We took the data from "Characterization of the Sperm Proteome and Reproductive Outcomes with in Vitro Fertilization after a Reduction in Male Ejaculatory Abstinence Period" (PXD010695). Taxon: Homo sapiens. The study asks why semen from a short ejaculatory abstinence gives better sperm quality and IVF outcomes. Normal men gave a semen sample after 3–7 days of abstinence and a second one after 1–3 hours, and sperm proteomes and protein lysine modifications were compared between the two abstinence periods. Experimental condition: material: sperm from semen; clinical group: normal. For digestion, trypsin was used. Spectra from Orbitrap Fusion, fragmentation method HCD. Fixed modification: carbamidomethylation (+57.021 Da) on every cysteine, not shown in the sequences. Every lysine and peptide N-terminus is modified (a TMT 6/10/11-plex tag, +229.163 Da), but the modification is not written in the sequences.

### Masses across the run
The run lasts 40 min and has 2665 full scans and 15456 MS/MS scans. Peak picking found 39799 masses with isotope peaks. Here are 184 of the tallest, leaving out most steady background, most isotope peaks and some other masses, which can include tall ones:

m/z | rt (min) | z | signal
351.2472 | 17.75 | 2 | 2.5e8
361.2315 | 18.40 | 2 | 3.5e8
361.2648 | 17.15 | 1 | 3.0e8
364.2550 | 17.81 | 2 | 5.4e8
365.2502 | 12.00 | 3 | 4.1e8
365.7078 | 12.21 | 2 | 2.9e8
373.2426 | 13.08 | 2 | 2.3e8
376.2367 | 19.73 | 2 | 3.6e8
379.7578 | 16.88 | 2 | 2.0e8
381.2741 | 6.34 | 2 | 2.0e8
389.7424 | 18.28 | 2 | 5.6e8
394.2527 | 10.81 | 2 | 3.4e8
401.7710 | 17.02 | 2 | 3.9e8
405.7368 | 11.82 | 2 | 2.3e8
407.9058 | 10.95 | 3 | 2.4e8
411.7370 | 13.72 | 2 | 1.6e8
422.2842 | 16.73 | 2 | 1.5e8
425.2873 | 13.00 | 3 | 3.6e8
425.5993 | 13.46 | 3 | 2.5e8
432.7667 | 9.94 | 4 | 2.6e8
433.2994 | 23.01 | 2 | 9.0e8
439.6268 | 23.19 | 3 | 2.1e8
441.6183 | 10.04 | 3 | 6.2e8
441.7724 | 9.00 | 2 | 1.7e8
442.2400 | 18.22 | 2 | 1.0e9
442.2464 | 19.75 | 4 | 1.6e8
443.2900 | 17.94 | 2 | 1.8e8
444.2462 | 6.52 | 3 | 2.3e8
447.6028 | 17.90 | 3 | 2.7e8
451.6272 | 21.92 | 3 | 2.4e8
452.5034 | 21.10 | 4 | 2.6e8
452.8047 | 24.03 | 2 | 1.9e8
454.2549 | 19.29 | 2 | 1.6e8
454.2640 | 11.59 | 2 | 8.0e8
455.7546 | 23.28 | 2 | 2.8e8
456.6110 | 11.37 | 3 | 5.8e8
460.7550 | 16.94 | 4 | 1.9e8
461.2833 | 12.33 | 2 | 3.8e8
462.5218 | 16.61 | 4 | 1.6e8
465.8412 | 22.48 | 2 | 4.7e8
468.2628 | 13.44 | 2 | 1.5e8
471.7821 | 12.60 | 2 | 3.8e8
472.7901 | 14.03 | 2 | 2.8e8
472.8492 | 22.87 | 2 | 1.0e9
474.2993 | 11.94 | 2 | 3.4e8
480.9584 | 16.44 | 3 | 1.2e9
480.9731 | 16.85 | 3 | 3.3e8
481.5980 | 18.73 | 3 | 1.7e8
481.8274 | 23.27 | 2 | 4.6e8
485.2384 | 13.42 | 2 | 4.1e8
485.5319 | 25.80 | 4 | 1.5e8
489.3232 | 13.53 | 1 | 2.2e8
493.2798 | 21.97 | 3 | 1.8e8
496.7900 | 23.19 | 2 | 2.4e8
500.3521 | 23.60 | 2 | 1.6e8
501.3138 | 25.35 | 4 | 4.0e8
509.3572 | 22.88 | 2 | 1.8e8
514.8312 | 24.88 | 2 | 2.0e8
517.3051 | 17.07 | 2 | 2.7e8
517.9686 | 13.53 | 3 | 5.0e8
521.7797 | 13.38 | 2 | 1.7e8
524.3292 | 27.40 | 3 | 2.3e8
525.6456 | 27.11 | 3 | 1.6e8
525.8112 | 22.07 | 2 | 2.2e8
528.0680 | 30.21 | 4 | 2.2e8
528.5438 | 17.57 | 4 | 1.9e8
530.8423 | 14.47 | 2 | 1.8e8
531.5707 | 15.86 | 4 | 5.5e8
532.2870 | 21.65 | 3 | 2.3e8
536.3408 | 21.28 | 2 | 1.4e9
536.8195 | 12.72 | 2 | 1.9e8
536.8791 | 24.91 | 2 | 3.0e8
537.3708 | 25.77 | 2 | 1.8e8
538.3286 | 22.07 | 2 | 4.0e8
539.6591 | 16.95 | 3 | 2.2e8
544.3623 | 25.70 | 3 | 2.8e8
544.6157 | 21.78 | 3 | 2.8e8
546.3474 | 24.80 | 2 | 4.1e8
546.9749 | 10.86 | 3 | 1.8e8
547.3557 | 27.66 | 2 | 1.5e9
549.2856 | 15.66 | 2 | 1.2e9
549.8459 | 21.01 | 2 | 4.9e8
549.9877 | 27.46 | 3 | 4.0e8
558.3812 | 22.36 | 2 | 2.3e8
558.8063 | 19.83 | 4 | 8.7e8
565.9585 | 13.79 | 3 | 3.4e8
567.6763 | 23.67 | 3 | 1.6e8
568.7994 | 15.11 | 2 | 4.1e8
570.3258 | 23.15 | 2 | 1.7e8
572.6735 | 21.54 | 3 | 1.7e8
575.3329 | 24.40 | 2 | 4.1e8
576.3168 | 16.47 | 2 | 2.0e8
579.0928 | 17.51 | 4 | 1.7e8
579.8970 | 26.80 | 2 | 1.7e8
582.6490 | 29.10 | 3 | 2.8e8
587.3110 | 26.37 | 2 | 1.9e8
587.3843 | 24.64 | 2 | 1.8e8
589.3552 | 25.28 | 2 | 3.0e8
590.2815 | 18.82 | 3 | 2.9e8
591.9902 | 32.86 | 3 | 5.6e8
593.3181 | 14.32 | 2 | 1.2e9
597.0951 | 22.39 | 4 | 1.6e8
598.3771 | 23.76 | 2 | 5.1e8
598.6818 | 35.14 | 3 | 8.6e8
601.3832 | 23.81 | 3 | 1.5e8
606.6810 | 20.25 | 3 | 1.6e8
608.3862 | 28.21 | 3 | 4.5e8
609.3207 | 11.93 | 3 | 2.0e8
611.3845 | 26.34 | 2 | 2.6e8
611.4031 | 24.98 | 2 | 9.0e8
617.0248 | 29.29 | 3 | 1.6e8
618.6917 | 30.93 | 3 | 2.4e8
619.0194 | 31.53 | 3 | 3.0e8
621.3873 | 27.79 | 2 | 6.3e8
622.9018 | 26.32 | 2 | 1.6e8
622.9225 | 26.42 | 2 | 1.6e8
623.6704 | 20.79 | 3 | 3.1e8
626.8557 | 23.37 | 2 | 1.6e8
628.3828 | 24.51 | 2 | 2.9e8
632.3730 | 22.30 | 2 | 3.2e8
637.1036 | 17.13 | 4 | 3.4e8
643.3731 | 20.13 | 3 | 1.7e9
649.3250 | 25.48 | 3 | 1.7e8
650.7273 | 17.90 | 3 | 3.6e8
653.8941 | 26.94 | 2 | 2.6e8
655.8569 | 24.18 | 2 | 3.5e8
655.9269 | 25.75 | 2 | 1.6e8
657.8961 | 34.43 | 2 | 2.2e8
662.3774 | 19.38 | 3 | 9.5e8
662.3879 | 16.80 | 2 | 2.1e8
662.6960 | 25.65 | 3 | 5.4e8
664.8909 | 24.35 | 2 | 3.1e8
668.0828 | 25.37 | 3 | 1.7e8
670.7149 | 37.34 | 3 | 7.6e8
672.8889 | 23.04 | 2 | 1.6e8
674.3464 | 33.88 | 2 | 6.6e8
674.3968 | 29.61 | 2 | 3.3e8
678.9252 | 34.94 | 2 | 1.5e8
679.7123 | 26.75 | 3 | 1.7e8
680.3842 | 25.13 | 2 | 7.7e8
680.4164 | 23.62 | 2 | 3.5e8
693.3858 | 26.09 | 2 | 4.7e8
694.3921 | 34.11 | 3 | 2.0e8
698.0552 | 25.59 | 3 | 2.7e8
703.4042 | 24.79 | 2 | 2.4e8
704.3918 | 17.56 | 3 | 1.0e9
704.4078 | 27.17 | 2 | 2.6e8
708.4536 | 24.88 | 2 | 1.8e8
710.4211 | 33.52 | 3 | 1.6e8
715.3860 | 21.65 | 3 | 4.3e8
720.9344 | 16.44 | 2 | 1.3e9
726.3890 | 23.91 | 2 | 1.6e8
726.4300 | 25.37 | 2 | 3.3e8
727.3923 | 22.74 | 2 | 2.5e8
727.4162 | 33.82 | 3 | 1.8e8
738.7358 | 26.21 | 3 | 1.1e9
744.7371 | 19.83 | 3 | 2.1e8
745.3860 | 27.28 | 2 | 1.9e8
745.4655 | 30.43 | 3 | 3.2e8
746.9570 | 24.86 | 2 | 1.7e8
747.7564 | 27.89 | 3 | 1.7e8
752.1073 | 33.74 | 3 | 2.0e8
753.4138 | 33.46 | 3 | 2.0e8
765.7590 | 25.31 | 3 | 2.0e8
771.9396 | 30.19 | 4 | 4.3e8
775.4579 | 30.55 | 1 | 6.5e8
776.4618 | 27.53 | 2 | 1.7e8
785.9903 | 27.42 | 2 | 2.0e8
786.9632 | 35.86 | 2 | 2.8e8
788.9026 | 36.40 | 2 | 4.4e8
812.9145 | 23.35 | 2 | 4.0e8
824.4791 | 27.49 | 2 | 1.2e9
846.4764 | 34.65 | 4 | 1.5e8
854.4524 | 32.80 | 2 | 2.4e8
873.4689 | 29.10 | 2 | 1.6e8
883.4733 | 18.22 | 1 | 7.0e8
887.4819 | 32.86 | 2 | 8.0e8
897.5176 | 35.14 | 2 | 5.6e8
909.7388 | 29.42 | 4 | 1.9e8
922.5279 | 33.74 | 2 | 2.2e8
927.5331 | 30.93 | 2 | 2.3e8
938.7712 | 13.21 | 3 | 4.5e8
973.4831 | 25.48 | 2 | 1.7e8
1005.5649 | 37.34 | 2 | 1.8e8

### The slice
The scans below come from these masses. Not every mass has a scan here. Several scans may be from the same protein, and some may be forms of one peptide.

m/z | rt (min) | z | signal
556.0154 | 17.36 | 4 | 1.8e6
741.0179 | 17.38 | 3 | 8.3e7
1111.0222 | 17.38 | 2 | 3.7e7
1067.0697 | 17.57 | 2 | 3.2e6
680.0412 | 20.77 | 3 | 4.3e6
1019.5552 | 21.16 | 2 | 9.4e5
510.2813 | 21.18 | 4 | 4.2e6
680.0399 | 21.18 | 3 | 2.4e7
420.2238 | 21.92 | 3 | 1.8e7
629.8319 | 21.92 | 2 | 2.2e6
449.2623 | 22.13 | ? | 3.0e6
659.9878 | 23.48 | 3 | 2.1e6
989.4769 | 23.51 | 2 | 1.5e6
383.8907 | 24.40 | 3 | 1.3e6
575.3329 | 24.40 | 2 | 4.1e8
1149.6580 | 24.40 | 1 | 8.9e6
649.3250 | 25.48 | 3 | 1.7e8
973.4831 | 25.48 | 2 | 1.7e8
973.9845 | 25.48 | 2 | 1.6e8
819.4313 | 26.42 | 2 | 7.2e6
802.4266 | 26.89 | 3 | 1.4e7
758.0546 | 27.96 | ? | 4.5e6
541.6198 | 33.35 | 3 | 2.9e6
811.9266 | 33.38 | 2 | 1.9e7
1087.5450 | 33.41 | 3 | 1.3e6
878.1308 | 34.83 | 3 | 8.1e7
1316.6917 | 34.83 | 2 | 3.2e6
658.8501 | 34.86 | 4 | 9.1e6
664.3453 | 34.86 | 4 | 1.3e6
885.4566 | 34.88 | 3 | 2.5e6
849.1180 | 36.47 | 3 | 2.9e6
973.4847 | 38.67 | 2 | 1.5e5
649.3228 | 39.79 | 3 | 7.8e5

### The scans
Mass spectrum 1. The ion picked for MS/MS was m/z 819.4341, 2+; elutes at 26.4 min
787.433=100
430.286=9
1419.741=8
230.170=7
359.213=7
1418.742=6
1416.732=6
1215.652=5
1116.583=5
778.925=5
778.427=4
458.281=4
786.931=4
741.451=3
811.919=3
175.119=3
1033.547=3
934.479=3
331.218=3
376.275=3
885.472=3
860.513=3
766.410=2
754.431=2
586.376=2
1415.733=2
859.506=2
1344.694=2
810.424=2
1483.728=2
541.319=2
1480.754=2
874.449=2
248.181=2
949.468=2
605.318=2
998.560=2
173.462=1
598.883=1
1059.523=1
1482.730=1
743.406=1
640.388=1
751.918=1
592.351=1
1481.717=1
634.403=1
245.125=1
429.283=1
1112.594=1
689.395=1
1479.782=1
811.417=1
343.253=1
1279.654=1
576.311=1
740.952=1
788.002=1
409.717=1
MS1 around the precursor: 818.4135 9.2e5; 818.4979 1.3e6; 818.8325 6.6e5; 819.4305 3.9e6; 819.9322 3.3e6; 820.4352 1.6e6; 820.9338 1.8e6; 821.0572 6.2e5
Fragment annotation:
- 175.119: y1
- 576.311: y5
- 689.395: y6
- 934.479: y8
- 1033.547: y9
- 1279.654: y11
- 359.213: b1
- 458.281: b2
- 605.318: b3
- 949.468: b6
- 245.125: y2-NH3
- 1116.583: y10-CH4SO
- 1215.652: y11-CH4SO
- 541.319: b3-CH4SO
- 640.388: b4-CH4SO
- 754.431: b5-CH4SO
- 885.472: b6-CH4SO
- 998.560: b7-CH4SO
- 1112.594: b8-CH4SO
- 331.218: a1
- 430.286: a2
- 787.433: p-CH4SO++
- 810.424: p-H2O++
- 230.170: cleaved tag
Possible identities:
1) EVM[Oxidation]VNMLNSLSR - 99%

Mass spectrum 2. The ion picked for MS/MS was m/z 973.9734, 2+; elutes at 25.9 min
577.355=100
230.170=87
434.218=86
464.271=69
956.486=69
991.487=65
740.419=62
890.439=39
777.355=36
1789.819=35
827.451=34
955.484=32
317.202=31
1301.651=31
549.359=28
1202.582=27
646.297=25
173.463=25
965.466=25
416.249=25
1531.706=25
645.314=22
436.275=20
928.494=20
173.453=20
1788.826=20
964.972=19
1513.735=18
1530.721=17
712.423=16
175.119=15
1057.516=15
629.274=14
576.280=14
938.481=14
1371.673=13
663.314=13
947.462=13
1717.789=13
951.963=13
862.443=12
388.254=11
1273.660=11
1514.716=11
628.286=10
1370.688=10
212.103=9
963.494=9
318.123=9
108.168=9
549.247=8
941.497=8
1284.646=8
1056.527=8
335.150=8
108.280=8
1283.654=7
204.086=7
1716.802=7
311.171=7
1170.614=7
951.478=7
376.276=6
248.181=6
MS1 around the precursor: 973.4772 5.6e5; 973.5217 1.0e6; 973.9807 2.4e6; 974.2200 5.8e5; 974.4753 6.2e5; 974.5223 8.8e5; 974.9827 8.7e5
Fragment annotation:
- 175.119: y1
- 335.150: y2
- 434.218: y3
- 549.247: y4
- 646.297: y5
- 1057.516: y9
- 1284.646: y11
- 1371.673: y12
- 1531.706: y13
- 416.249: b1
- 576.280: b2
- 663.314: b3
- 777.355: b4
- 890.439: b5
- 991.487: b6
- 1202.582: b8
- 1301.651: b9
- 1513.735: b11
- 318.123: y2-NH3
- 629.274: y5-NH3
- 388.254: a1
- 862.443: a5
- 963.494: a6
- 1273.660: a9
- 964.972: p-H2O++
- 965.466: p-NH3++
- 311.171: internal PNV
- 230.170: cleaved tag
Possible identities:
1) WCSNLTPNVPN[Deamidated]VCR - 99%

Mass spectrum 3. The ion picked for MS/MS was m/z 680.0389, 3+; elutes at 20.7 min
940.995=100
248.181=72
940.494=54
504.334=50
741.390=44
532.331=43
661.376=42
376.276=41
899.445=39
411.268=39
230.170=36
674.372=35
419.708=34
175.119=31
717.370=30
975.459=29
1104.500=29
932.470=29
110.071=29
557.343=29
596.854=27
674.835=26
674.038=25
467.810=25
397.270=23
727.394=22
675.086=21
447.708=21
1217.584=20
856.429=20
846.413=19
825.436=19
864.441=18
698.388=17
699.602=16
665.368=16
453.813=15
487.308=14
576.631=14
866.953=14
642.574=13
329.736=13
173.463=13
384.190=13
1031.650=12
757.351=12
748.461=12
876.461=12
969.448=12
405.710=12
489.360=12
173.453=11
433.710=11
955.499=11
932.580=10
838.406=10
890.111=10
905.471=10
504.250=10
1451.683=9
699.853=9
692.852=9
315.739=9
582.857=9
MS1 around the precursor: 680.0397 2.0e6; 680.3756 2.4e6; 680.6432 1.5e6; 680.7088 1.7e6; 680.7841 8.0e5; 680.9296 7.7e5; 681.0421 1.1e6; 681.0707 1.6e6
Fragment annotation:
- 175.119: y1
- 557.343: y5
- 717.370: y6
- 846.413: y7
- 975.459: y8
- 1104.500: y9
- 1217.584: y10
- 1451.683: y12
- 329.736: b2++
- 411.268: b3++
- 467.810: b4++
- 532.331: b5++
- 596.854: b6++
- 661.376: b7++
- 741.390: b8++
- 825.436: b10++
- 866.953: b11-H2O++
- 674.038: p-H2O+++
- 230.170: cleaved tag
- 674.372: p-H2O+++ 13C
Possible identities:
1) KAYLEEECPATLR - 99%

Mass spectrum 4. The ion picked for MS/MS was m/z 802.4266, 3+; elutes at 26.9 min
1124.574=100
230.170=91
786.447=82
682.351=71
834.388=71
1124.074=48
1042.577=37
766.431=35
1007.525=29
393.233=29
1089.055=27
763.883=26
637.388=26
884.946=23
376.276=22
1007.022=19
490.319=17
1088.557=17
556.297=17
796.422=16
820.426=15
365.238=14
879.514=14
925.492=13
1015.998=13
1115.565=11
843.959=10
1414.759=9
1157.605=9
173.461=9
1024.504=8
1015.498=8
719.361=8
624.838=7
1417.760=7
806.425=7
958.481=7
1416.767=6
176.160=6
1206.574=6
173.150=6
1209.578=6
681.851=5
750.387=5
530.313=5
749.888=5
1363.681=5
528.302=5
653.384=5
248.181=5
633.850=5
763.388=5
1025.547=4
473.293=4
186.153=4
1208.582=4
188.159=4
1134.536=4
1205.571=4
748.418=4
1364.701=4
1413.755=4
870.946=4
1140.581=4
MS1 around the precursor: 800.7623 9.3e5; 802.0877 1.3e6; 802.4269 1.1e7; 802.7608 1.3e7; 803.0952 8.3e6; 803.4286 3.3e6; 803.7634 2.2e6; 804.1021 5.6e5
Fragment annotation:
- 376.276: y1
- 490.319: y2
- 637.388: y3
- 766.431: y4
- 879.514: y5
- 1042.577: y6
- 1157.605: y7
- 786.447: y9++
- 843.959: y10++
- 925.492: y11++
- 1007.022: y12++
- 393.233: b1
- 556.297: b2
- 719.361: b3
- 834.388: b4
- 624.838: b6++
- 682.351: b7++
- 763.883: b8++
- 820.426: b9++
- 884.946: b10++
- 958.481: b11++
- 1015.498: b12++
- 473.293: y2-NH3
- 748.418: y4-H2O
- 1025.547: y6-NH3
- 1140.581: y7-NH3
- 365.238: a1
- 528.302: a2
- 796.422: p-H2O+++
- 530.313: internal DGK
- 230.170: cleaved tag
- 1007.525: y12++ 13C
- 1015.998: b12++ 13C
Possible identities:
1) YYYDGKDYIEFNK - 99%

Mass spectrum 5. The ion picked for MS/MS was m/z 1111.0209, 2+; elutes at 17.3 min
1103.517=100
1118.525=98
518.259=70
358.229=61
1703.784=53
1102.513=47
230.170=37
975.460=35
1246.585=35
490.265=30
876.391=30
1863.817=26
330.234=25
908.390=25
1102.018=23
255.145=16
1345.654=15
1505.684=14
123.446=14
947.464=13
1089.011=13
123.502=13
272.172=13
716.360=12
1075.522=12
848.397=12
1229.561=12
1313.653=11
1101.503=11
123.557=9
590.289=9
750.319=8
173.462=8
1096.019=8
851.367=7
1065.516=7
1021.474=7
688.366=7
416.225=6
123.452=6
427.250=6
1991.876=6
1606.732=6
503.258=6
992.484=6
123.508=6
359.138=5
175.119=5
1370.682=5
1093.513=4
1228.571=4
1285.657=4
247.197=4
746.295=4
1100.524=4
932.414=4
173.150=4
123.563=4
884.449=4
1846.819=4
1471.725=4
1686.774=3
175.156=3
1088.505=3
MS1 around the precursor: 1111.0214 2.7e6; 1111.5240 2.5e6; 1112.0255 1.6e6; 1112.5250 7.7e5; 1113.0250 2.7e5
Fragment annotation:
- 175.119: y1
- 272.172: y2
- 416.225: y4
- 503.258: y5
- 590.289: y6
- 750.319: y7
- 851.367: y8
- 908.390: y9
- 1021.474: y10
- 1118.525: y11
- 1246.585: y12
- 1345.654: y13
- 1505.684: y14
- 1606.732: y15
- 1703.784: y16
- 1863.817: y17
- 932.414: y17++
- 358.229: b1
- 518.259: b2
- 716.360: b4
- 876.391: b5
- 975.460: b6
- 1103.517: b7
- 1313.653: b9
- 1370.682: b10
- 1471.725: b11
- 255.145: y2-NH3
- 1100.524: y11-H2O
- 1101.503: y11-NH3
- 1228.571: y12-H2O
- 1229.561: y12-NH3
- 330.234: a1
- 490.265: a2
- 688.366: a4
- 848.397: a5
- 947.464: a6
- 1075.522: a7
- 1285.657: a9
- 1102.018: p-H2O++
- 1102.513: p-NH3++
- 359.138: internal CPT
- 230.170: cleaved tag
Possible identities:
1) QCPTCVQPLGTCSSGSPR - 99%

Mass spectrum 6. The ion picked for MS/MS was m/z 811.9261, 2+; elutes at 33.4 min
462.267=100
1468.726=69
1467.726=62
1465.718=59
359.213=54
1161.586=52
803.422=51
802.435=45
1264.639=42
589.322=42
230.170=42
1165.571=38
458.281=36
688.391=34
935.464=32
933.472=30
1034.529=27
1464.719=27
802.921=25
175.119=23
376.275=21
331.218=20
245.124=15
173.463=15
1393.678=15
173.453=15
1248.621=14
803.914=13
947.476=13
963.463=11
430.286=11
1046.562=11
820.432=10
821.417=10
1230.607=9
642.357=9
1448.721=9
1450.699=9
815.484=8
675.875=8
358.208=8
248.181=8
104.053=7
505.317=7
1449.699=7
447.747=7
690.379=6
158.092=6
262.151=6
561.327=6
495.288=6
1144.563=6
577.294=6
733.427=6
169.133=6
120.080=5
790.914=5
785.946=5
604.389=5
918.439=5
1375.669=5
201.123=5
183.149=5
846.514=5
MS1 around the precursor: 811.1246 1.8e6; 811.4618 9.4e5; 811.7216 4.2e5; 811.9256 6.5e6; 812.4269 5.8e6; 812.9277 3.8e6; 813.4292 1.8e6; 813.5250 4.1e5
Against scan 1, this peptide measures about 15.02 Da lighter. Recurring here: that scan's b1, b2 and y1. Shifted by that mass: scan 1's y11 to 1264.639.
Fragment annotation:
- 175.119: y1
- 262.151: y2
- 462.267: y4
- 577.294: y5
- 690.379: y6
- 821.417: y7
- 935.464: y8
- 1034.529: y9
- 1165.571: y10
- 1264.639: y11
- 359.213: b1
- 458.281: b2
- 589.322: b3
- 688.391: b4
- 802.435: b5
- 933.472: b6
- 1046.562: b7
- 1161.586: b8
- 1248.621: b9
- 1448.721: b11
- 158.092: y1-NH3
- 245.124: y2-NH3
- 358.208: y3-NH3
- 918.439: y8-NH3
- 1144.563: b8-NH3
- 1230.607: b9-H2O
- 331.218: a1
- 430.286: a2
- 561.327: a3
- 802.921: p-H2O++
- 201.123: internal SL
- 104.053: imm M
- 230.170: cleaved tag
Possible identities:
1) EVMVNMLN[Deamidated]SLSR - 99%

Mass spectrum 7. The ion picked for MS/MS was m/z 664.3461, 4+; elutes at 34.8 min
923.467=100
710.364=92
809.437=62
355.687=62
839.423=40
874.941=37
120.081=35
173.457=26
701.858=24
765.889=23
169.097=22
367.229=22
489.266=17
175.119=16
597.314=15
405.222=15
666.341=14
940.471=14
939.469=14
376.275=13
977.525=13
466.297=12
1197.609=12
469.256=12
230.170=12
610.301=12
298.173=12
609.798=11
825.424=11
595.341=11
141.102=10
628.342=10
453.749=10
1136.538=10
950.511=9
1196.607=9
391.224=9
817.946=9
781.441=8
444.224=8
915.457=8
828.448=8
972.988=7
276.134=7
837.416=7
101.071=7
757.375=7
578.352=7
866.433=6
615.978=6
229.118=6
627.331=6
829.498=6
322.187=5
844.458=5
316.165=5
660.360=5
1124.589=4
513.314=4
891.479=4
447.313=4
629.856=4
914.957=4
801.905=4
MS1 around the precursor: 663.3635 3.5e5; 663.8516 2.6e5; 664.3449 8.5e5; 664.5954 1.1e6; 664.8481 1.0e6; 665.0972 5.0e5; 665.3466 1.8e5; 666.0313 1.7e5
Fragment annotation: none made
Possible identities: none found

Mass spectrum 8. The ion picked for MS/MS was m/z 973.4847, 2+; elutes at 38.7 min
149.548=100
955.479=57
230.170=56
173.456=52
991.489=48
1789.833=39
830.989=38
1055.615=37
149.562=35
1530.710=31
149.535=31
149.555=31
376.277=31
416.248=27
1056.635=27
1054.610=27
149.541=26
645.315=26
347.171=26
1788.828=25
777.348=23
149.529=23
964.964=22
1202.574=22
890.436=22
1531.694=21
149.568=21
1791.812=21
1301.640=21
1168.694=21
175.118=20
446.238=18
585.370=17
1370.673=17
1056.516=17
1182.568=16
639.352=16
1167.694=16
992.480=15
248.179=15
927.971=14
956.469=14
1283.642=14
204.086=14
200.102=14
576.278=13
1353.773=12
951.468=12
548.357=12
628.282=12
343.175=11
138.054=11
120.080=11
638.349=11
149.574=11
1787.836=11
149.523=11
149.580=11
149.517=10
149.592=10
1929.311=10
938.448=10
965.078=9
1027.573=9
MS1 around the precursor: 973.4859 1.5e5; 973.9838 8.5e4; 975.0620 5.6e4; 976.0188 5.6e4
Against scan 2, the neutral mass is about 0.98 Da lighter. Shared peaks include that scan's b1, b2, b4, b5, b6, b8, b9 and y1. Shifted by that mass: scan 2's y5 to 645.315, y9 to 1056.516, y11 to 1283.642, y12 to 1370.673, y13 to 1530.710.
Fragment annotation:
- 175.118: y1
- 645.315: y5
- 955.479: y8
- 1056.516: y9
- 1283.642: y11
- 1370.673: y12
- 1530.710: y13
- 416.248: b1
- 576.278: b2
- 777.348: b4
- 890.436: b5
- 991.489: b6
- 1202.574: b8
- 1301.640: b9
- 628.282: y5-NH3
- 938.448: y8-NH3
- 964.964: p-NH3++
- 230.170: cleaved tag
Possible identities:
1) WCSNLTPNVPNVCR - 99%

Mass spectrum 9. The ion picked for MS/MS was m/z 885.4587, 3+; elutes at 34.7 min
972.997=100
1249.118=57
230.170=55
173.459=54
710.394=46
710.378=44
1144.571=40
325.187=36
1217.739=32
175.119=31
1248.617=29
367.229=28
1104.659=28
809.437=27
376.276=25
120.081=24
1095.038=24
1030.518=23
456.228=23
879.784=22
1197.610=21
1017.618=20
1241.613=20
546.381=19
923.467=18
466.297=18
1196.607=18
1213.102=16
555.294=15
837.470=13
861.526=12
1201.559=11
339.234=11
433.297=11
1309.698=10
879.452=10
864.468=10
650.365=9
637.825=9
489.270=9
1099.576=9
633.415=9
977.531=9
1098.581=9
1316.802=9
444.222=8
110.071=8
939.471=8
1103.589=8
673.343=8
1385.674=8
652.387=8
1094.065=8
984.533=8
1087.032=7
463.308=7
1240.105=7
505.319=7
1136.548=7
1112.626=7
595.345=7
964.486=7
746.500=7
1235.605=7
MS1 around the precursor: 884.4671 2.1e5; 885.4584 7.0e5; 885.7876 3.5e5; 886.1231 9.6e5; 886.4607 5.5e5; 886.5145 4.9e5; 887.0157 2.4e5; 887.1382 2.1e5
Fragment annotation: none made
Possible identities: no peptide assigned

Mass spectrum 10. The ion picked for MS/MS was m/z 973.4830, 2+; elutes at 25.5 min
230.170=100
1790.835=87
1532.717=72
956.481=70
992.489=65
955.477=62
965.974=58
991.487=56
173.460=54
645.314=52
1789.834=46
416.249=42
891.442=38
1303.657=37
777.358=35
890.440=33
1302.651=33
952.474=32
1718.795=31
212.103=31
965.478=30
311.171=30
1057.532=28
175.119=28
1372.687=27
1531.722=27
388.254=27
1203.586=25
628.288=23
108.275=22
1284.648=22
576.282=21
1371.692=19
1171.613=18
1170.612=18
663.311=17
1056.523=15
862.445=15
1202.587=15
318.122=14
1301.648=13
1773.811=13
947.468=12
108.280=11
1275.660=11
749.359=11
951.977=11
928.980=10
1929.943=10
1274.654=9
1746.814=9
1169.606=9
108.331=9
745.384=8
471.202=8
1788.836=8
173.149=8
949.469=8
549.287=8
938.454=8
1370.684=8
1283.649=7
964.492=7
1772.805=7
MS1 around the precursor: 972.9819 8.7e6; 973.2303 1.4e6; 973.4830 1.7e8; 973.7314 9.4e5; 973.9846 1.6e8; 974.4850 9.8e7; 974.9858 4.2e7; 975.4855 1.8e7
The same precursor as scan 8, but 13 min earlier. Shared peaks include that scan's b8, b9, y1, y5, y8, y9, y11 and y12.
Fragment annotation:
- 175.119: y1
- 645.314: y5
- 955.477: y8
- 1056.523: y9
- 1169.606: y10
- 1283.649: y11
- 1370.684: y12
- 416.249: b1
- 576.282: b2
- 663.311: b3
- 777.358: b4
- 890.440: b5
- 991.487: b6
- 1202.587: b8
- 1301.648: b9
- 318.122: y2-NH3
- 628.288: y5-NH3
- 938.454: y8-NH3
- 388.254: a1
- 749.359: a4
- 862.445: a5
- 311.171: internal PNV
- 471.202: internal PNVC
- 230.170: cleaved tag
- 956.481: y8 13C
- 992.489: b6 13C
Possible identities:
1) WCSNLTPNVPNVCR - 99%

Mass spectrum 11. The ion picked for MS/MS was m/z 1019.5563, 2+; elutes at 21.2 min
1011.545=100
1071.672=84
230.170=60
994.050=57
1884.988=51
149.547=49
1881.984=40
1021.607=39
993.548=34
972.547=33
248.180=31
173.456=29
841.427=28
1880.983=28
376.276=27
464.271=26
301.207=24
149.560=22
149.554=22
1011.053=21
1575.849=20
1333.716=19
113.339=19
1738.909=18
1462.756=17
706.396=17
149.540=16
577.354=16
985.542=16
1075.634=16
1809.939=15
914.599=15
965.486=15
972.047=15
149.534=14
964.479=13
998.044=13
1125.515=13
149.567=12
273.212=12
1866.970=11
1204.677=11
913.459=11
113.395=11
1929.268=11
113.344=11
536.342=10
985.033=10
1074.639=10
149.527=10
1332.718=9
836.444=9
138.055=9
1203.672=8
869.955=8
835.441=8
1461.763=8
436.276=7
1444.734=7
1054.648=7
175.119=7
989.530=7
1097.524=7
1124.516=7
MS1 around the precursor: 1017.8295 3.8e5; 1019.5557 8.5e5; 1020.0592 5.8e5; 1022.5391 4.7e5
Fragment annotation:
- 376.276: y1
- 914.599: y6
- 1074.639: y7
- 1203.672: y8
- 1332.718: y9
- 1461.763: y10
- 301.207: b1
- 464.271: b2
- 577.354: b3
- 706.396: b4
- 835.441: b5
- 964.479: b6
- 1124.516: b7
- 1444.734: y10-NH3
- 273.212: a1
- 436.276: a2
- 1011.053: p-NH3++
- 230.170: cleaved tag
- 965.486: b6 13C
- 1204.677: y8 13C
Possible identities:
1) AYLEEECPATLRK - 99%

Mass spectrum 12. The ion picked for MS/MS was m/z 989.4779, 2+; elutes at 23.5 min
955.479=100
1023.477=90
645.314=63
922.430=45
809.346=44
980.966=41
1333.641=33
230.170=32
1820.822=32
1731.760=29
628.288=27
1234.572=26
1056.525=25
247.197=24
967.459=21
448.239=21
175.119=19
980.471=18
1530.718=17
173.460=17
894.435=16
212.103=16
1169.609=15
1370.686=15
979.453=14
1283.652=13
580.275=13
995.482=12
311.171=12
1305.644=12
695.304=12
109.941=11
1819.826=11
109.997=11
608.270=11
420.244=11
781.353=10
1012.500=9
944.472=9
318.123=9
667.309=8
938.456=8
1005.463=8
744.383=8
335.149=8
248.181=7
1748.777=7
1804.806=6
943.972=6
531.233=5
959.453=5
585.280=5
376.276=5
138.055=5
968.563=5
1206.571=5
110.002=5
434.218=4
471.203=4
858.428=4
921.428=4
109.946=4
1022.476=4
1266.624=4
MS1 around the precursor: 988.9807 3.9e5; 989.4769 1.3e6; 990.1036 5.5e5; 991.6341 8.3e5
Relative to scan 8, the neutral mass is about 31.99 Da heavier. The peaks in common include scan 8's y1, y5, y8, y9, y11, y12 and y13. Moved by the same mass: scan 8's b1 to 448.239, b2 to 608.270, b4 to 809.346, b5 to 922.430, b6 to 1023.477.
Fragment annotation:
- 175.119: y1
- 335.149: y2
- 434.218: y3
- 645.314: y5
- 744.383: y6
- 858.428: y7
- 955.479: y8
- 1056.525: y9
- 1169.609: y10
- 1283.652: y11
- 1370.686: y12
- 1530.718: y13
- 448.239: b1
- 608.270: b2
- 695.304: b3
- 809.346: b4
- 922.430: b5
- 1023.477: b6
- 1234.572: b8
- 1333.641: b9
- 318.123: y2-NH3
- 531.233: y4-NH3
- 628.288: y5-NH3
- 938.456: y8-NH3
- 1266.624: y11-NH3
- 1005.463: b6-H2O
- 420.244: a1
- 580.275: a2
- 667.309: a3
- 781.353: a4
- 894.435: a5
- 995.482: a6
- 1206.571: a8
- 1305.644: a9
- 980.471: p-H2O++
- 980.966: p-NH3++
- 212.103: internal PN
- 311.171: internal PNV
- 471.203: internal PNVC
- 230.170: cleaved tag
Possible identities:
1) W[Dioxidation]CSNLTPNVPNVCR - 90%

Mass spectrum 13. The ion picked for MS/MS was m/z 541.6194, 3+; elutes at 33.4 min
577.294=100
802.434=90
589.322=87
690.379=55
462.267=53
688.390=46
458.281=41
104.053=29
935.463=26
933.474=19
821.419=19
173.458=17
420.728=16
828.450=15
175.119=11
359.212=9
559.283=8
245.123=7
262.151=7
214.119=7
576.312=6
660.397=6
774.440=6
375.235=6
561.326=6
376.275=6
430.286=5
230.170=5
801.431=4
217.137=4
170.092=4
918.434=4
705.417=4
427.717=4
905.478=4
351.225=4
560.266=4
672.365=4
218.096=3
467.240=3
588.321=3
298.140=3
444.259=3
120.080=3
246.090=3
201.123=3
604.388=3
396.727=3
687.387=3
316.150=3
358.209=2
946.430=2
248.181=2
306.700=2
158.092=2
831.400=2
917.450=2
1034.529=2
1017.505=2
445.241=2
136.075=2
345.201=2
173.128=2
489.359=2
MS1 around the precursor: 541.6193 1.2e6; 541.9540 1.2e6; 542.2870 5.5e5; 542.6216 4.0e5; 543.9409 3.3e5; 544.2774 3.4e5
The same neutral mass as scan 6, in a different charge state and at about the same time. Recurring here: that scan's y1, y2, y4, y5, y6, y7, y8 and y9.
Fragment annotation:
- 175.119: y1
- 262.151: y2
- 375.235: y3
- 462.267: y4
- 577.294: y5
- 690.379: y6
- 821.419: y7
- 935.463: y8
- 1034.529: y9
- 359.212: b1
- 458.281: b2
- 589.322: b3
- 688.390: b4
- 802.434: b5
- 933.474: b6
- 158.092: y1-NH3
- 245.123: y2-NH3
- 358.209: y3-NH3
- 444.259: y4-H2O
- 445.241: y4-NH3
- 559.283: y5-H2O
- 560.266: y5-NH3
- 672.365: y6-H2O
- 917.450: y8-H2O
- 918.434: y8-NH3
- 1017.505: y9-NH3
- 430.286: a2
- 561.326: a3
- 660.397: a4
- 774.440: a5
- 905.478: a6
- 173.128: internal SL-CO
- 201.123: internal SL
- 214.119: internal VN
- 218.096: internal NM-CO
- 246.090: internal NM
- 298.140: internal LN[Deamidated]S-H2O
- 316.150: internal LN[Deamidated]S
- 104.053: imm M
- 230.170: cleaved tag
Possible identities:
1) EVMVNMLN[Deamidated]SLSR - 99%

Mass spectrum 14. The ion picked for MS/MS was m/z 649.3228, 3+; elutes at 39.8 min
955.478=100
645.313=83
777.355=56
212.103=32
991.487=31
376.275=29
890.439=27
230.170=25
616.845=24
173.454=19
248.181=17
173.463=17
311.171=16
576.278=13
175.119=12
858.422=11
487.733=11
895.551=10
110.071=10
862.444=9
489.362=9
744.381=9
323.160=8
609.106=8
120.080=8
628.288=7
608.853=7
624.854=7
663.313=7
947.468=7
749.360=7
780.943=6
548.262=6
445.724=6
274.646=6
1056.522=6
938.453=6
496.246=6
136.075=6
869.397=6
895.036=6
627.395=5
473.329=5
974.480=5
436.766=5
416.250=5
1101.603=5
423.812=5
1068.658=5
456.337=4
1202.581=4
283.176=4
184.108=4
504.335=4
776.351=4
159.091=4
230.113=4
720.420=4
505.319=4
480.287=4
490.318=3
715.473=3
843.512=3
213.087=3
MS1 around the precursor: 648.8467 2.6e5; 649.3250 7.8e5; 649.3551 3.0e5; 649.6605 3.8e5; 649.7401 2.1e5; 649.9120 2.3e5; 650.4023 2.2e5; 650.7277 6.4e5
The same neutral mass as scan 10, at another charge, but 14 min later. Recurring here: that scan's b4, b5, b6, b8, y1, y5, y8 and y9.
Fragment annotation:
- 175.119: y1
- 548.262: y4
- 645.313: y5
- 323.160: y5++
- 744.381: y6
- 858.422: y7
- 955.478: y8
- 1056.522: y9
- 416.250: b1
- 576.278: b2
- 663.313: b3
- 777.355: b4
- 890.439: b5
- 991.487: b6
- 1202.581: b8
- 628.288: y5-NH3
- 938.453: y8-NH3
- 749.360: a4
- 862.444: a5
- 184.108: internal PN-CO
- 212.103: internal PN
- 311.171: internal PNV
- 159.091: imm W
- 230.170: cleaved tag
Possible identities:
1) WCSNLTPNVPNVCR - 99%

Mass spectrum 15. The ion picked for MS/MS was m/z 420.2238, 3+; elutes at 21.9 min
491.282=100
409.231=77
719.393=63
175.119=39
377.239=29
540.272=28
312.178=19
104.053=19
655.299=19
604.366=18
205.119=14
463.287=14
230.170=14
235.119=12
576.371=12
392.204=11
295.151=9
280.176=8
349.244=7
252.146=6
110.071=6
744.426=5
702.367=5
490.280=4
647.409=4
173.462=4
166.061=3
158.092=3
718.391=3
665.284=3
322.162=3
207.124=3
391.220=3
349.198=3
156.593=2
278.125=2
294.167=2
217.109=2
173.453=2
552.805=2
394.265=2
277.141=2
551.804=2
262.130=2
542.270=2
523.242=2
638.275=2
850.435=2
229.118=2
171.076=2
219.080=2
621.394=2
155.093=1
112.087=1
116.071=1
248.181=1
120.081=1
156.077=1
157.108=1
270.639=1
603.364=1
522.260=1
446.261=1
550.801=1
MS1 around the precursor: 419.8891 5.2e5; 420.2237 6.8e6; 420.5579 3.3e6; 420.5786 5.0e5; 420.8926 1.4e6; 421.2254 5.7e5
Fragment annotation:
- 175.119: y1
- 312.178: y2
- 156.593: y2++
- 409.231: y3
- 205.119: y3++
- 540.272: y4
- 270.639: y4++
- 655.299: y5
- 377.239: b1
- 491.282: b2
- 604.366: b3
- 719.393: b4
- 850.435: b5
- 157.108: y1-H2O
- 158.092: y1-NH3
- 294.167: y2-H2O
- 295.151: y2-NH3
- 391.220: y3-H2O
- 392.204: y3-NH3
- 522.260: y4-H2O
- 523.242: y4-NH3
- 638.275: y5-NH3
- 702.367: b4-NH3
- 349.244: a1
- 463.287: a2
- 576.371: a3
- 207.124: internal PH-CO
- 229.118: internal ID
- 235.119: internal PH
- 104.053: imm M
- 110.071: imm H
- 112.087: imm R-NH3
- 120.081: imm F
- 230.170: cleaved tag
Possible identities:
1) FNIDMPHR - 99%

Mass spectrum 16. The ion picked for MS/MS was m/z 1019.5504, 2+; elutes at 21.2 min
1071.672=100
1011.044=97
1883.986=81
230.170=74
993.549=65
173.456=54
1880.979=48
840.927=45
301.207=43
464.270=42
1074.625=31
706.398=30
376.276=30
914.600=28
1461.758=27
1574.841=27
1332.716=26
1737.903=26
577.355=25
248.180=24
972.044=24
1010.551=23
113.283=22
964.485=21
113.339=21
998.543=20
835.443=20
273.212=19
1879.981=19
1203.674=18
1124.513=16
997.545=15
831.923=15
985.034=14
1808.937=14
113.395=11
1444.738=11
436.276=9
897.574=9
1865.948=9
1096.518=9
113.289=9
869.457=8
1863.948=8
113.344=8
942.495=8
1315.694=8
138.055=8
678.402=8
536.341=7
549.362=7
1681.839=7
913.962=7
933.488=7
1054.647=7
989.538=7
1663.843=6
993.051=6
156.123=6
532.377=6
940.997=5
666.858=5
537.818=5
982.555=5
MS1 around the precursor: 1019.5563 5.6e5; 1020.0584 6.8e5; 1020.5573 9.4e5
The same precursor as scan 11 and at about the same time. Shared peaks include scan 11's b6, b7, y1, y6, y7, y8, y9 and y10.
Fragment annotation:
- 376.276: y1
- 532.377: y2
- 914.600: y6
- 1074.625: y7
- 537.818: y7++
- 1203.674: y8
- 1332.716: y9
- 666.858: y9++
- 1461.758: y10
- 1574.841: y11
- 1737.903: y12
- 869.457: y12++
- 301.207: b1
- 464.270: b2
- 577.355: b3
- 706.398: b4
- 835.443: b5
- 964.485: b6
- 1124.513: b7
- 831.923: b12++
- 897.574: y6-NH3
- 1315.694: y9-NH3
- 1444.738: y10-NH3
- 273.212: a1
- 436.276: a2
- 549.362: a3
- 678.402: a4
- 1096.518: a7
- 1010.551: p-H2O++
- 1011.044: p-NH3++
- 230.170: cleaved tag
Possible identities:
1) AYLEEECPATLRK - 90%

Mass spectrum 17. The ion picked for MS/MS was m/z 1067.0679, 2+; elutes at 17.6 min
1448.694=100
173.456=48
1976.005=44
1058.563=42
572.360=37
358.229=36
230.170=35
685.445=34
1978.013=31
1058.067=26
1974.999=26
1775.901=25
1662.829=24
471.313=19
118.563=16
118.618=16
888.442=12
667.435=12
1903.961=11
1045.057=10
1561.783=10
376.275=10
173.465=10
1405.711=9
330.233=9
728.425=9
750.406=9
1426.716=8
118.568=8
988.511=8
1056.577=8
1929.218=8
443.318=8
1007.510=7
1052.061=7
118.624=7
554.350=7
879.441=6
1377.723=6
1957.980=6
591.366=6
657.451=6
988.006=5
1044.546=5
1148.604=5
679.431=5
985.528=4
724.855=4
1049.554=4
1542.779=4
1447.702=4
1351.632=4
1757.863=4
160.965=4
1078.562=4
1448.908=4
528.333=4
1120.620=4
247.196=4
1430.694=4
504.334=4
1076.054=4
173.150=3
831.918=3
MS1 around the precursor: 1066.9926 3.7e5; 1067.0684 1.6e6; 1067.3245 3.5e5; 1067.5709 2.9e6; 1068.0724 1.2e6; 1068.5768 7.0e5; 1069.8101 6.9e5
Fragment annotation: none made
Possible identities: unknown

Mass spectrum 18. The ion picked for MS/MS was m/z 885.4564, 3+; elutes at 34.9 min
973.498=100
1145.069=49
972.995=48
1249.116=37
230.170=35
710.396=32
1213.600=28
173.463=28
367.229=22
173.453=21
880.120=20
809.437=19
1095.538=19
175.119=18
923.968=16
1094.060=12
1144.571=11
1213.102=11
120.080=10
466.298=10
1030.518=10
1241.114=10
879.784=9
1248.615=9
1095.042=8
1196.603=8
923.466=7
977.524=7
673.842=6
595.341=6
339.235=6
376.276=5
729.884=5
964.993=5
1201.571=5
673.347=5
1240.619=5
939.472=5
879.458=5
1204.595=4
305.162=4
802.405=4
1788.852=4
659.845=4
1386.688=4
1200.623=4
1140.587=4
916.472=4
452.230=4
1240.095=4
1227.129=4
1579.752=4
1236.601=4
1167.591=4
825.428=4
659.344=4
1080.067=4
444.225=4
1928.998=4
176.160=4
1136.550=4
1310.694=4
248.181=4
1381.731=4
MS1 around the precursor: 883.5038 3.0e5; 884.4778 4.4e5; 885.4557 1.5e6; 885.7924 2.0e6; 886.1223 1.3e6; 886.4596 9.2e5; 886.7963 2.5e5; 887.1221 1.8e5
Fragment annotation: none made
Possible identities: not identified

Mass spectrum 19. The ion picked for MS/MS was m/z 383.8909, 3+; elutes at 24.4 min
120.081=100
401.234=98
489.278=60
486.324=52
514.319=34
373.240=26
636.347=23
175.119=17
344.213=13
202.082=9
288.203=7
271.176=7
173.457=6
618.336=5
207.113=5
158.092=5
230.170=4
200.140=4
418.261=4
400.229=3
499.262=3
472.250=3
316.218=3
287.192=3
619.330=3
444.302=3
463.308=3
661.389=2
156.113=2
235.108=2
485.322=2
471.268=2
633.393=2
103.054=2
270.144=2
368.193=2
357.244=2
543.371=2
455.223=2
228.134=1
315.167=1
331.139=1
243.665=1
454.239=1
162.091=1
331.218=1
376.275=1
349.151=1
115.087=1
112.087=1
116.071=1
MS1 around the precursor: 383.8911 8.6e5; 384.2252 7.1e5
Fragment annotation:
- 175.119: y1
- 288.203: y2
- 489.278: y4
- 636.347: y5
- 287.192: b1
- 344.213: b2
- 401.234: b3
- 514.319: b4
- 661.389: b5
- 158.092: y1-NH3
- 271.176: y2-NH3
- 471.268: y4-H2O
- 472.250: y4-NH3
- 618.336: y5-H2O
- 316.218: a2
- 373.240: a3
- 486.324: a4
- 633.393: a5
- 200.140: internal NL-CO
- 202.082: internal SN
- 207.113: internal FS-CO
- 228.134: internal NL
- 235.108: internal FS
- 315.167: internal SNL
- 331.139: internal FSN-H2O
- 349.151: internal FSN
- 112.087: imm R-NH3
- 120.081: imm F
- 230.170: cleaved tag
Possible identities:
1) GGGIFSNLR - 99%

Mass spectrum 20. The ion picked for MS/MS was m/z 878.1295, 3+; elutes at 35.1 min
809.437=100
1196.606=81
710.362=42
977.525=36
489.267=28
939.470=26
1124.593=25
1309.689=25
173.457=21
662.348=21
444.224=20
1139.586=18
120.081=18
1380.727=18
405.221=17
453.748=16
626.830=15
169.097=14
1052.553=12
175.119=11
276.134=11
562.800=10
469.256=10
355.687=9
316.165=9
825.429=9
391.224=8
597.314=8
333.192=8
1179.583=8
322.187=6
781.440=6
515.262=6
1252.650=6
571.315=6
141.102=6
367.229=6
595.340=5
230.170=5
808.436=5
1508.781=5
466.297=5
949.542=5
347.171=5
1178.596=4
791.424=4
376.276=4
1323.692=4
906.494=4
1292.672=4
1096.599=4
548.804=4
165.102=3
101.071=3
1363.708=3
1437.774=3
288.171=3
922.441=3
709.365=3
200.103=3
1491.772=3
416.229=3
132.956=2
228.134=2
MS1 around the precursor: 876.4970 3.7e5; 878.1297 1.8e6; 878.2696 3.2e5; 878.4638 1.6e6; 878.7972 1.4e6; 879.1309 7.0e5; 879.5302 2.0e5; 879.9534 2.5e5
Fragment annotation:
- 175.119: y1
- 322.187: y2
- 469.256: y3
- 597.314: y4
- 825.429: y6
- 939.470: y7
- 1052.553: y8
- 1139.586: y9
- 1196.606: y10
- 1309.689: y11
- 1380.727: y12
- 1508.781: y13
- 367.229: b1
- 466.297: b2
- 595.340: b3
- 710.362: b4
- 355.687: b4++
- 809.437: b5
- 405.221: b5++
- 906.494: b6
- 453.748: b6++
- 977.525: b7
- 489.267: b7++
- 1124.593: b8
- 562.800: b8++
- 1252.650: b9
- 626.830: b9++
- 1323.692: b10
- 662.348: b10++
- 922.441: y7-NH3
- 1178.596: y10-H2O
- 1179.583: y10-NH3
- 1292.672: y11-NH3
- 1363.708: y12-NH3
- 1491.772: y13-NH3
- 791.424: b5-H2O
- 781.440: a5
- 1096.599: a8
- 141.102: internal PA-CO
- 169.097: internal PA
- 200.103: internal QA
- 228.134: internal LN
- 276.134: internal FQ
- 316.165: internal PAF
- 347.171: internal AFQ
- 444.224: internal PAFQ
- 515.262: internal PAFQA
- 101.071: imm Q
- 120.081: imm F
- 230.170: cleaved tag
Possible identities:
1) HVEDVPAFQALGSLNDLQFFR - 99%

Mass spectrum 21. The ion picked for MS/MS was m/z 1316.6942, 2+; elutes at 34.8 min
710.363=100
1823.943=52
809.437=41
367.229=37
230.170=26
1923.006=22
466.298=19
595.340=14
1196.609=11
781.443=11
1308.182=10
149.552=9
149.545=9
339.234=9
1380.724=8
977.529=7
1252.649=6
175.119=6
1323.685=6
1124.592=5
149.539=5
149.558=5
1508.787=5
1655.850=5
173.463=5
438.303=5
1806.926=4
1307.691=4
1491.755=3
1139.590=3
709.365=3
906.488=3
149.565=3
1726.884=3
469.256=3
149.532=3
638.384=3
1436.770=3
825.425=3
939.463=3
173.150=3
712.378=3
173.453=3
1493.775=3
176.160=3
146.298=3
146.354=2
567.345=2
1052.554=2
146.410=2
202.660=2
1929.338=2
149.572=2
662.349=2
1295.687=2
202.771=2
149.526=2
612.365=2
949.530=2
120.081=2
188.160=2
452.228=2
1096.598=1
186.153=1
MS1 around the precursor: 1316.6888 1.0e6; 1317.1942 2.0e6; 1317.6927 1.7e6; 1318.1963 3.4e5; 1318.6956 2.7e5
The same neutral mass as scan 20, at another charge and at about the same time. Recurring here: that scan's y3, y6, y7, y8, y9, y10, y12 and y13.
Fragment annotation:
- 175.119: y1
- 469.256: y3
- 825.425: y6
- 939.463: y7
- 1052.554: y8
- 1139.590: y9
- 1196.609: y10
- 1380.724: y12
- 1508.787: y13
- 1655.850: y14
- 1726.884: y15
- 1823.943: y16
- 367.229: b1
- 466.298: b2
- 595.340: b3
- 710.363: b4
- 809.437: b5
- 906.488: b6
- 977.529: b7
- 1124.592: b8
- 1252.649: b9
- 1323.685: b10
- 662.349: b10++
- 1436.770: b11
- 452.228: y3-NH3
- 1491.755: y13-NH3
- 1806.926: y16-NH3
- 339.234: a1
- 438.303: a2
- 567.345: a3
- 781.443: a5
- 949.530: a7
- 1096.598: a8
- 1295.687: a10
- 1307.691: p-H2O++
- 1308.182: p-NH3++
- 120.081: imm F
- 230.170: cleaved tag
Possible identities:
1) HVEDVPAFQALGSLNDLQFFR - 99%

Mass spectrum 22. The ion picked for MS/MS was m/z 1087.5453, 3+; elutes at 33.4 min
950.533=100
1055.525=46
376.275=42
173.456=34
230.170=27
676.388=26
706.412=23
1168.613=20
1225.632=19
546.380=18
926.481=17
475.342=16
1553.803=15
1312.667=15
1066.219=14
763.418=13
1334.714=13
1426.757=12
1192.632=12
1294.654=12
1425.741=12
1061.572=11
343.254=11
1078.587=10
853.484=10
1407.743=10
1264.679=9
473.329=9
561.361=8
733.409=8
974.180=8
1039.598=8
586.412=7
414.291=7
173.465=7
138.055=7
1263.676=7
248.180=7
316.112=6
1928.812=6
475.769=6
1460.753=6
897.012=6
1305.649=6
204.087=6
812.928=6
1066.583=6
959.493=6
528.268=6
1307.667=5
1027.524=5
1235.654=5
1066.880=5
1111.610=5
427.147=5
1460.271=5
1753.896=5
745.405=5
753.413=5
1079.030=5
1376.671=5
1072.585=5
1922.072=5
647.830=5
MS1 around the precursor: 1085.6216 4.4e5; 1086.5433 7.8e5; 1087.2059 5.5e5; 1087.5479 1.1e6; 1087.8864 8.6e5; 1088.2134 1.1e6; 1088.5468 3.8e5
Fragment annotation:
- 376.275: y1
- 475.342: y2
- 546.380: y3
- 706.412: y4
- 853.484: y5
- 950.533: y6
- 475.769: y6++
- 1078.587: y7
- 1192.632: y8
- 1263.676: y9
- 343.254: b1
- 414.291: b2
- 561.361: b3
- 676.388: b4
- 763.418: b5
- 926.481: b6
- 1055.525: b7
- 1168.613: b8
- 1225.632: b9
- 1312.667: b10
- 1425.741: b11
- 1553.803: b12
- 1753.896: b14
- 1061.572: y7-NH3
- 745.405: b5-H2O
- 1294.654: b10-H2O
- 1407.743: b11-H2O
- 1027.524: a7
- 316.112: internal AED
- 230.170: cleaved tag
- 1264.679: y9 13C
Possible identities:
1) IAFN[Deamidated]SYELGSLQAEDEANQPFCAVK - 99%

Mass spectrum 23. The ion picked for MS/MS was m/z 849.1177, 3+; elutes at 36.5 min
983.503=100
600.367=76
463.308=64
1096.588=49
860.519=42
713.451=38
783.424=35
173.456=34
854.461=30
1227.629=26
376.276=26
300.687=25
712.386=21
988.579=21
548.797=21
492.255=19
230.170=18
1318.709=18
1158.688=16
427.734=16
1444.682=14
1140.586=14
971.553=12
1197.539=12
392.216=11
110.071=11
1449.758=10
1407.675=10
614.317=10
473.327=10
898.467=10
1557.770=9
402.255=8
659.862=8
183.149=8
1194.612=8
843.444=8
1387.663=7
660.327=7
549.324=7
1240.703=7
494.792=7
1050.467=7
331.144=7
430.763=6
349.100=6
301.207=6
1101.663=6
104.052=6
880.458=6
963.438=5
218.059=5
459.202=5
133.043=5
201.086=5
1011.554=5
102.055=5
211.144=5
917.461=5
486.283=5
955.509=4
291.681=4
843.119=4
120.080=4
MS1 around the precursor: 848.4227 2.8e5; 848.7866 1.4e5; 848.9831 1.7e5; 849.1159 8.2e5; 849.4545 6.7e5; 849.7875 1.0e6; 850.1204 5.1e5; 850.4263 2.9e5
Fragment annotation:
- 376.276: y1
- 463.308: y2
- 600.367: y3
- 300.687: y3++
- 713.451: y4
- 860.519: y5
- 430.763: y5++
- 988.579: y6
- 494.792: y6++
- 1101.663: y7
- 1158.688: y8
- 1318.709: y9
- 659.862: y9++
- 1449.758: y10
- 301.207: b1
- 402.255: b2
- 549.324: b3
- 712.386: b4
- 783.424: b5
- 854.461: b6
- 983.503: b7
- 1096.588: b8
- 1227.629: b9
- 1387.663: b10
- 1444.682: b11
- 1557.770: b12
- 291.681: y3-H2O++
- 971.553: y6-NH3
- 486.283: y6-NH3++
- 955.509: a7
- 843.119: p-H2O+++
- 843.444: p-NH3+++
- 201.086: internal AE
- 218.059: internal CG
- 331.144: internal CGL
- 349.100: internal MCG
- 459.202: internal CGLQ
- 102.055: imm E
- 104.052: imm M
- 110.071: imm H
- 120.080: imm F
- 133.043: imm C(cam)
- 230.170: cleaved tag
Possible identities:
1) ATFYAAEIMCGLQFLHSK - 99%

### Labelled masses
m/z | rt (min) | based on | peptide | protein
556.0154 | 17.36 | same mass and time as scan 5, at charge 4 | QCPTCVQPLGTCSSGSPR | CD177
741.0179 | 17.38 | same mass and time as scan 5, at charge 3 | QCPTCVQPLGTCSSGSPR | CD177
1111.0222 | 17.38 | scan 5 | QCPTCVQPLGTCSSGSPR | CD177
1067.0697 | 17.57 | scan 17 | unknown | -
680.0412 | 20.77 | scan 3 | KAYLEEECPATLR | AZGP1
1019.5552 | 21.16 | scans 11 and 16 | AYLEEECPATLRK | AZGP1
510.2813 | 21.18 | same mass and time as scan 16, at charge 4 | AYLEEECPATLRK | AZGP1
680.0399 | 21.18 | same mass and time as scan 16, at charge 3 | AYLEEECPATLRK | AZGP1
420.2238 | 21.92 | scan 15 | FNIDMPHR | PRKCD
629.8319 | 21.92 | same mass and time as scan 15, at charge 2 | FNIDMPHR | PRKCD
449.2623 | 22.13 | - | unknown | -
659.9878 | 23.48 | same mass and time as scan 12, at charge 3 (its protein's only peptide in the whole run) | W[Dioxidation]CSNLTPNVPNVCR | SPACA3 (rests on one peptide)
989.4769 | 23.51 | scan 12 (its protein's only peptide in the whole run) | W[Dioxidation]CSNLTPNVPNVCR | SPACA3 (rests on one peptide)
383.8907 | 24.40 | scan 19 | GGGIFSNLR | CD177
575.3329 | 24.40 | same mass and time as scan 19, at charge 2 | GGGIFSNLR | CD177
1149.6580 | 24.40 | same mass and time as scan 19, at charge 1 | GGGIFSNLR | CD177
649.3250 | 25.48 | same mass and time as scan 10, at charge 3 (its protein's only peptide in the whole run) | WCSNLTPNVPNVCR | SPACA3 (rests on one peptide)
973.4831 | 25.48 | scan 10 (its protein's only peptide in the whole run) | WCSNLTPNVPNVCR | SPACA3 (rests on one peptide)
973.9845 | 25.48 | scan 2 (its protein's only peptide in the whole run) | WCSNLTPNVPN[Deamidated]VCR | SPACA3 (rests on one peptide)
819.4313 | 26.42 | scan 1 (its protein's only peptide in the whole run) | EVM[Oxidation]VNMLNSLSR | SPMIP6 (rests on one peptide)
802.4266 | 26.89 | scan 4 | YYYDGKDYIEFNK | AZGP1
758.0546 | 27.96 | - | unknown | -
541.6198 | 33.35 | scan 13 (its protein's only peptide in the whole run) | EVMVNMLN[Deamidated]SLSR | SPMIP6 (rests on one peptide)
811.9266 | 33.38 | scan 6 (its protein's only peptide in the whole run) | EVMVNMLN[Deamidated]SLSR | SPMIP6 (rests on one peptide)
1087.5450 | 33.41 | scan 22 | IAFN[Deamidated]SYELGSLQAEDEANQPFCAVK | PRKCD
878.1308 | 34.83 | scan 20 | HVEDVPAFQALGSLNDLQFFR | AZGP1
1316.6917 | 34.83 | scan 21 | HVEDVPAFQALGSLNDLQFFR | AZGP1
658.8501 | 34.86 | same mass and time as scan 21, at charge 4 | HVEDVPAFQALGSLNDLQFFR | AZGP1
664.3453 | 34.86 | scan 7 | unknown | -
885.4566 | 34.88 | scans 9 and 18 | unknown | -
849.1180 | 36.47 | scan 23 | ATFYAAEIMCGLQFLHSK | PRKCD
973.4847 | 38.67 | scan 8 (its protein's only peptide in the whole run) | WCSNLTPNVPNVCR | SPACA3 (rests on one peptide)
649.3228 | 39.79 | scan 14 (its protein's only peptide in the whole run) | WCSNLTPNVPNVCR | SPACA3 (rests on one peptide)

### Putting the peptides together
- Scans 3, 4, 11, 16, 20 and 21: 4 peptides of Zinc-alpha-2-glycoprotein (AZGP1, P25311). These scans cover residues 40-60, 137-149 and 179-192 of its 298 residues.
- Scans 5 and 19: 2 peptides of CD177 antigen (CD177, Q8N6Q3). These scans cover residues 167-175 and 324-341 of its 437 residues.
- Scans 15, 22 and 23: 3 peptides of Protein kinase C delta type (PRKCD, Q05655). These scans cover residues 7-31, 225-232 and 450-467 of its 676 residues.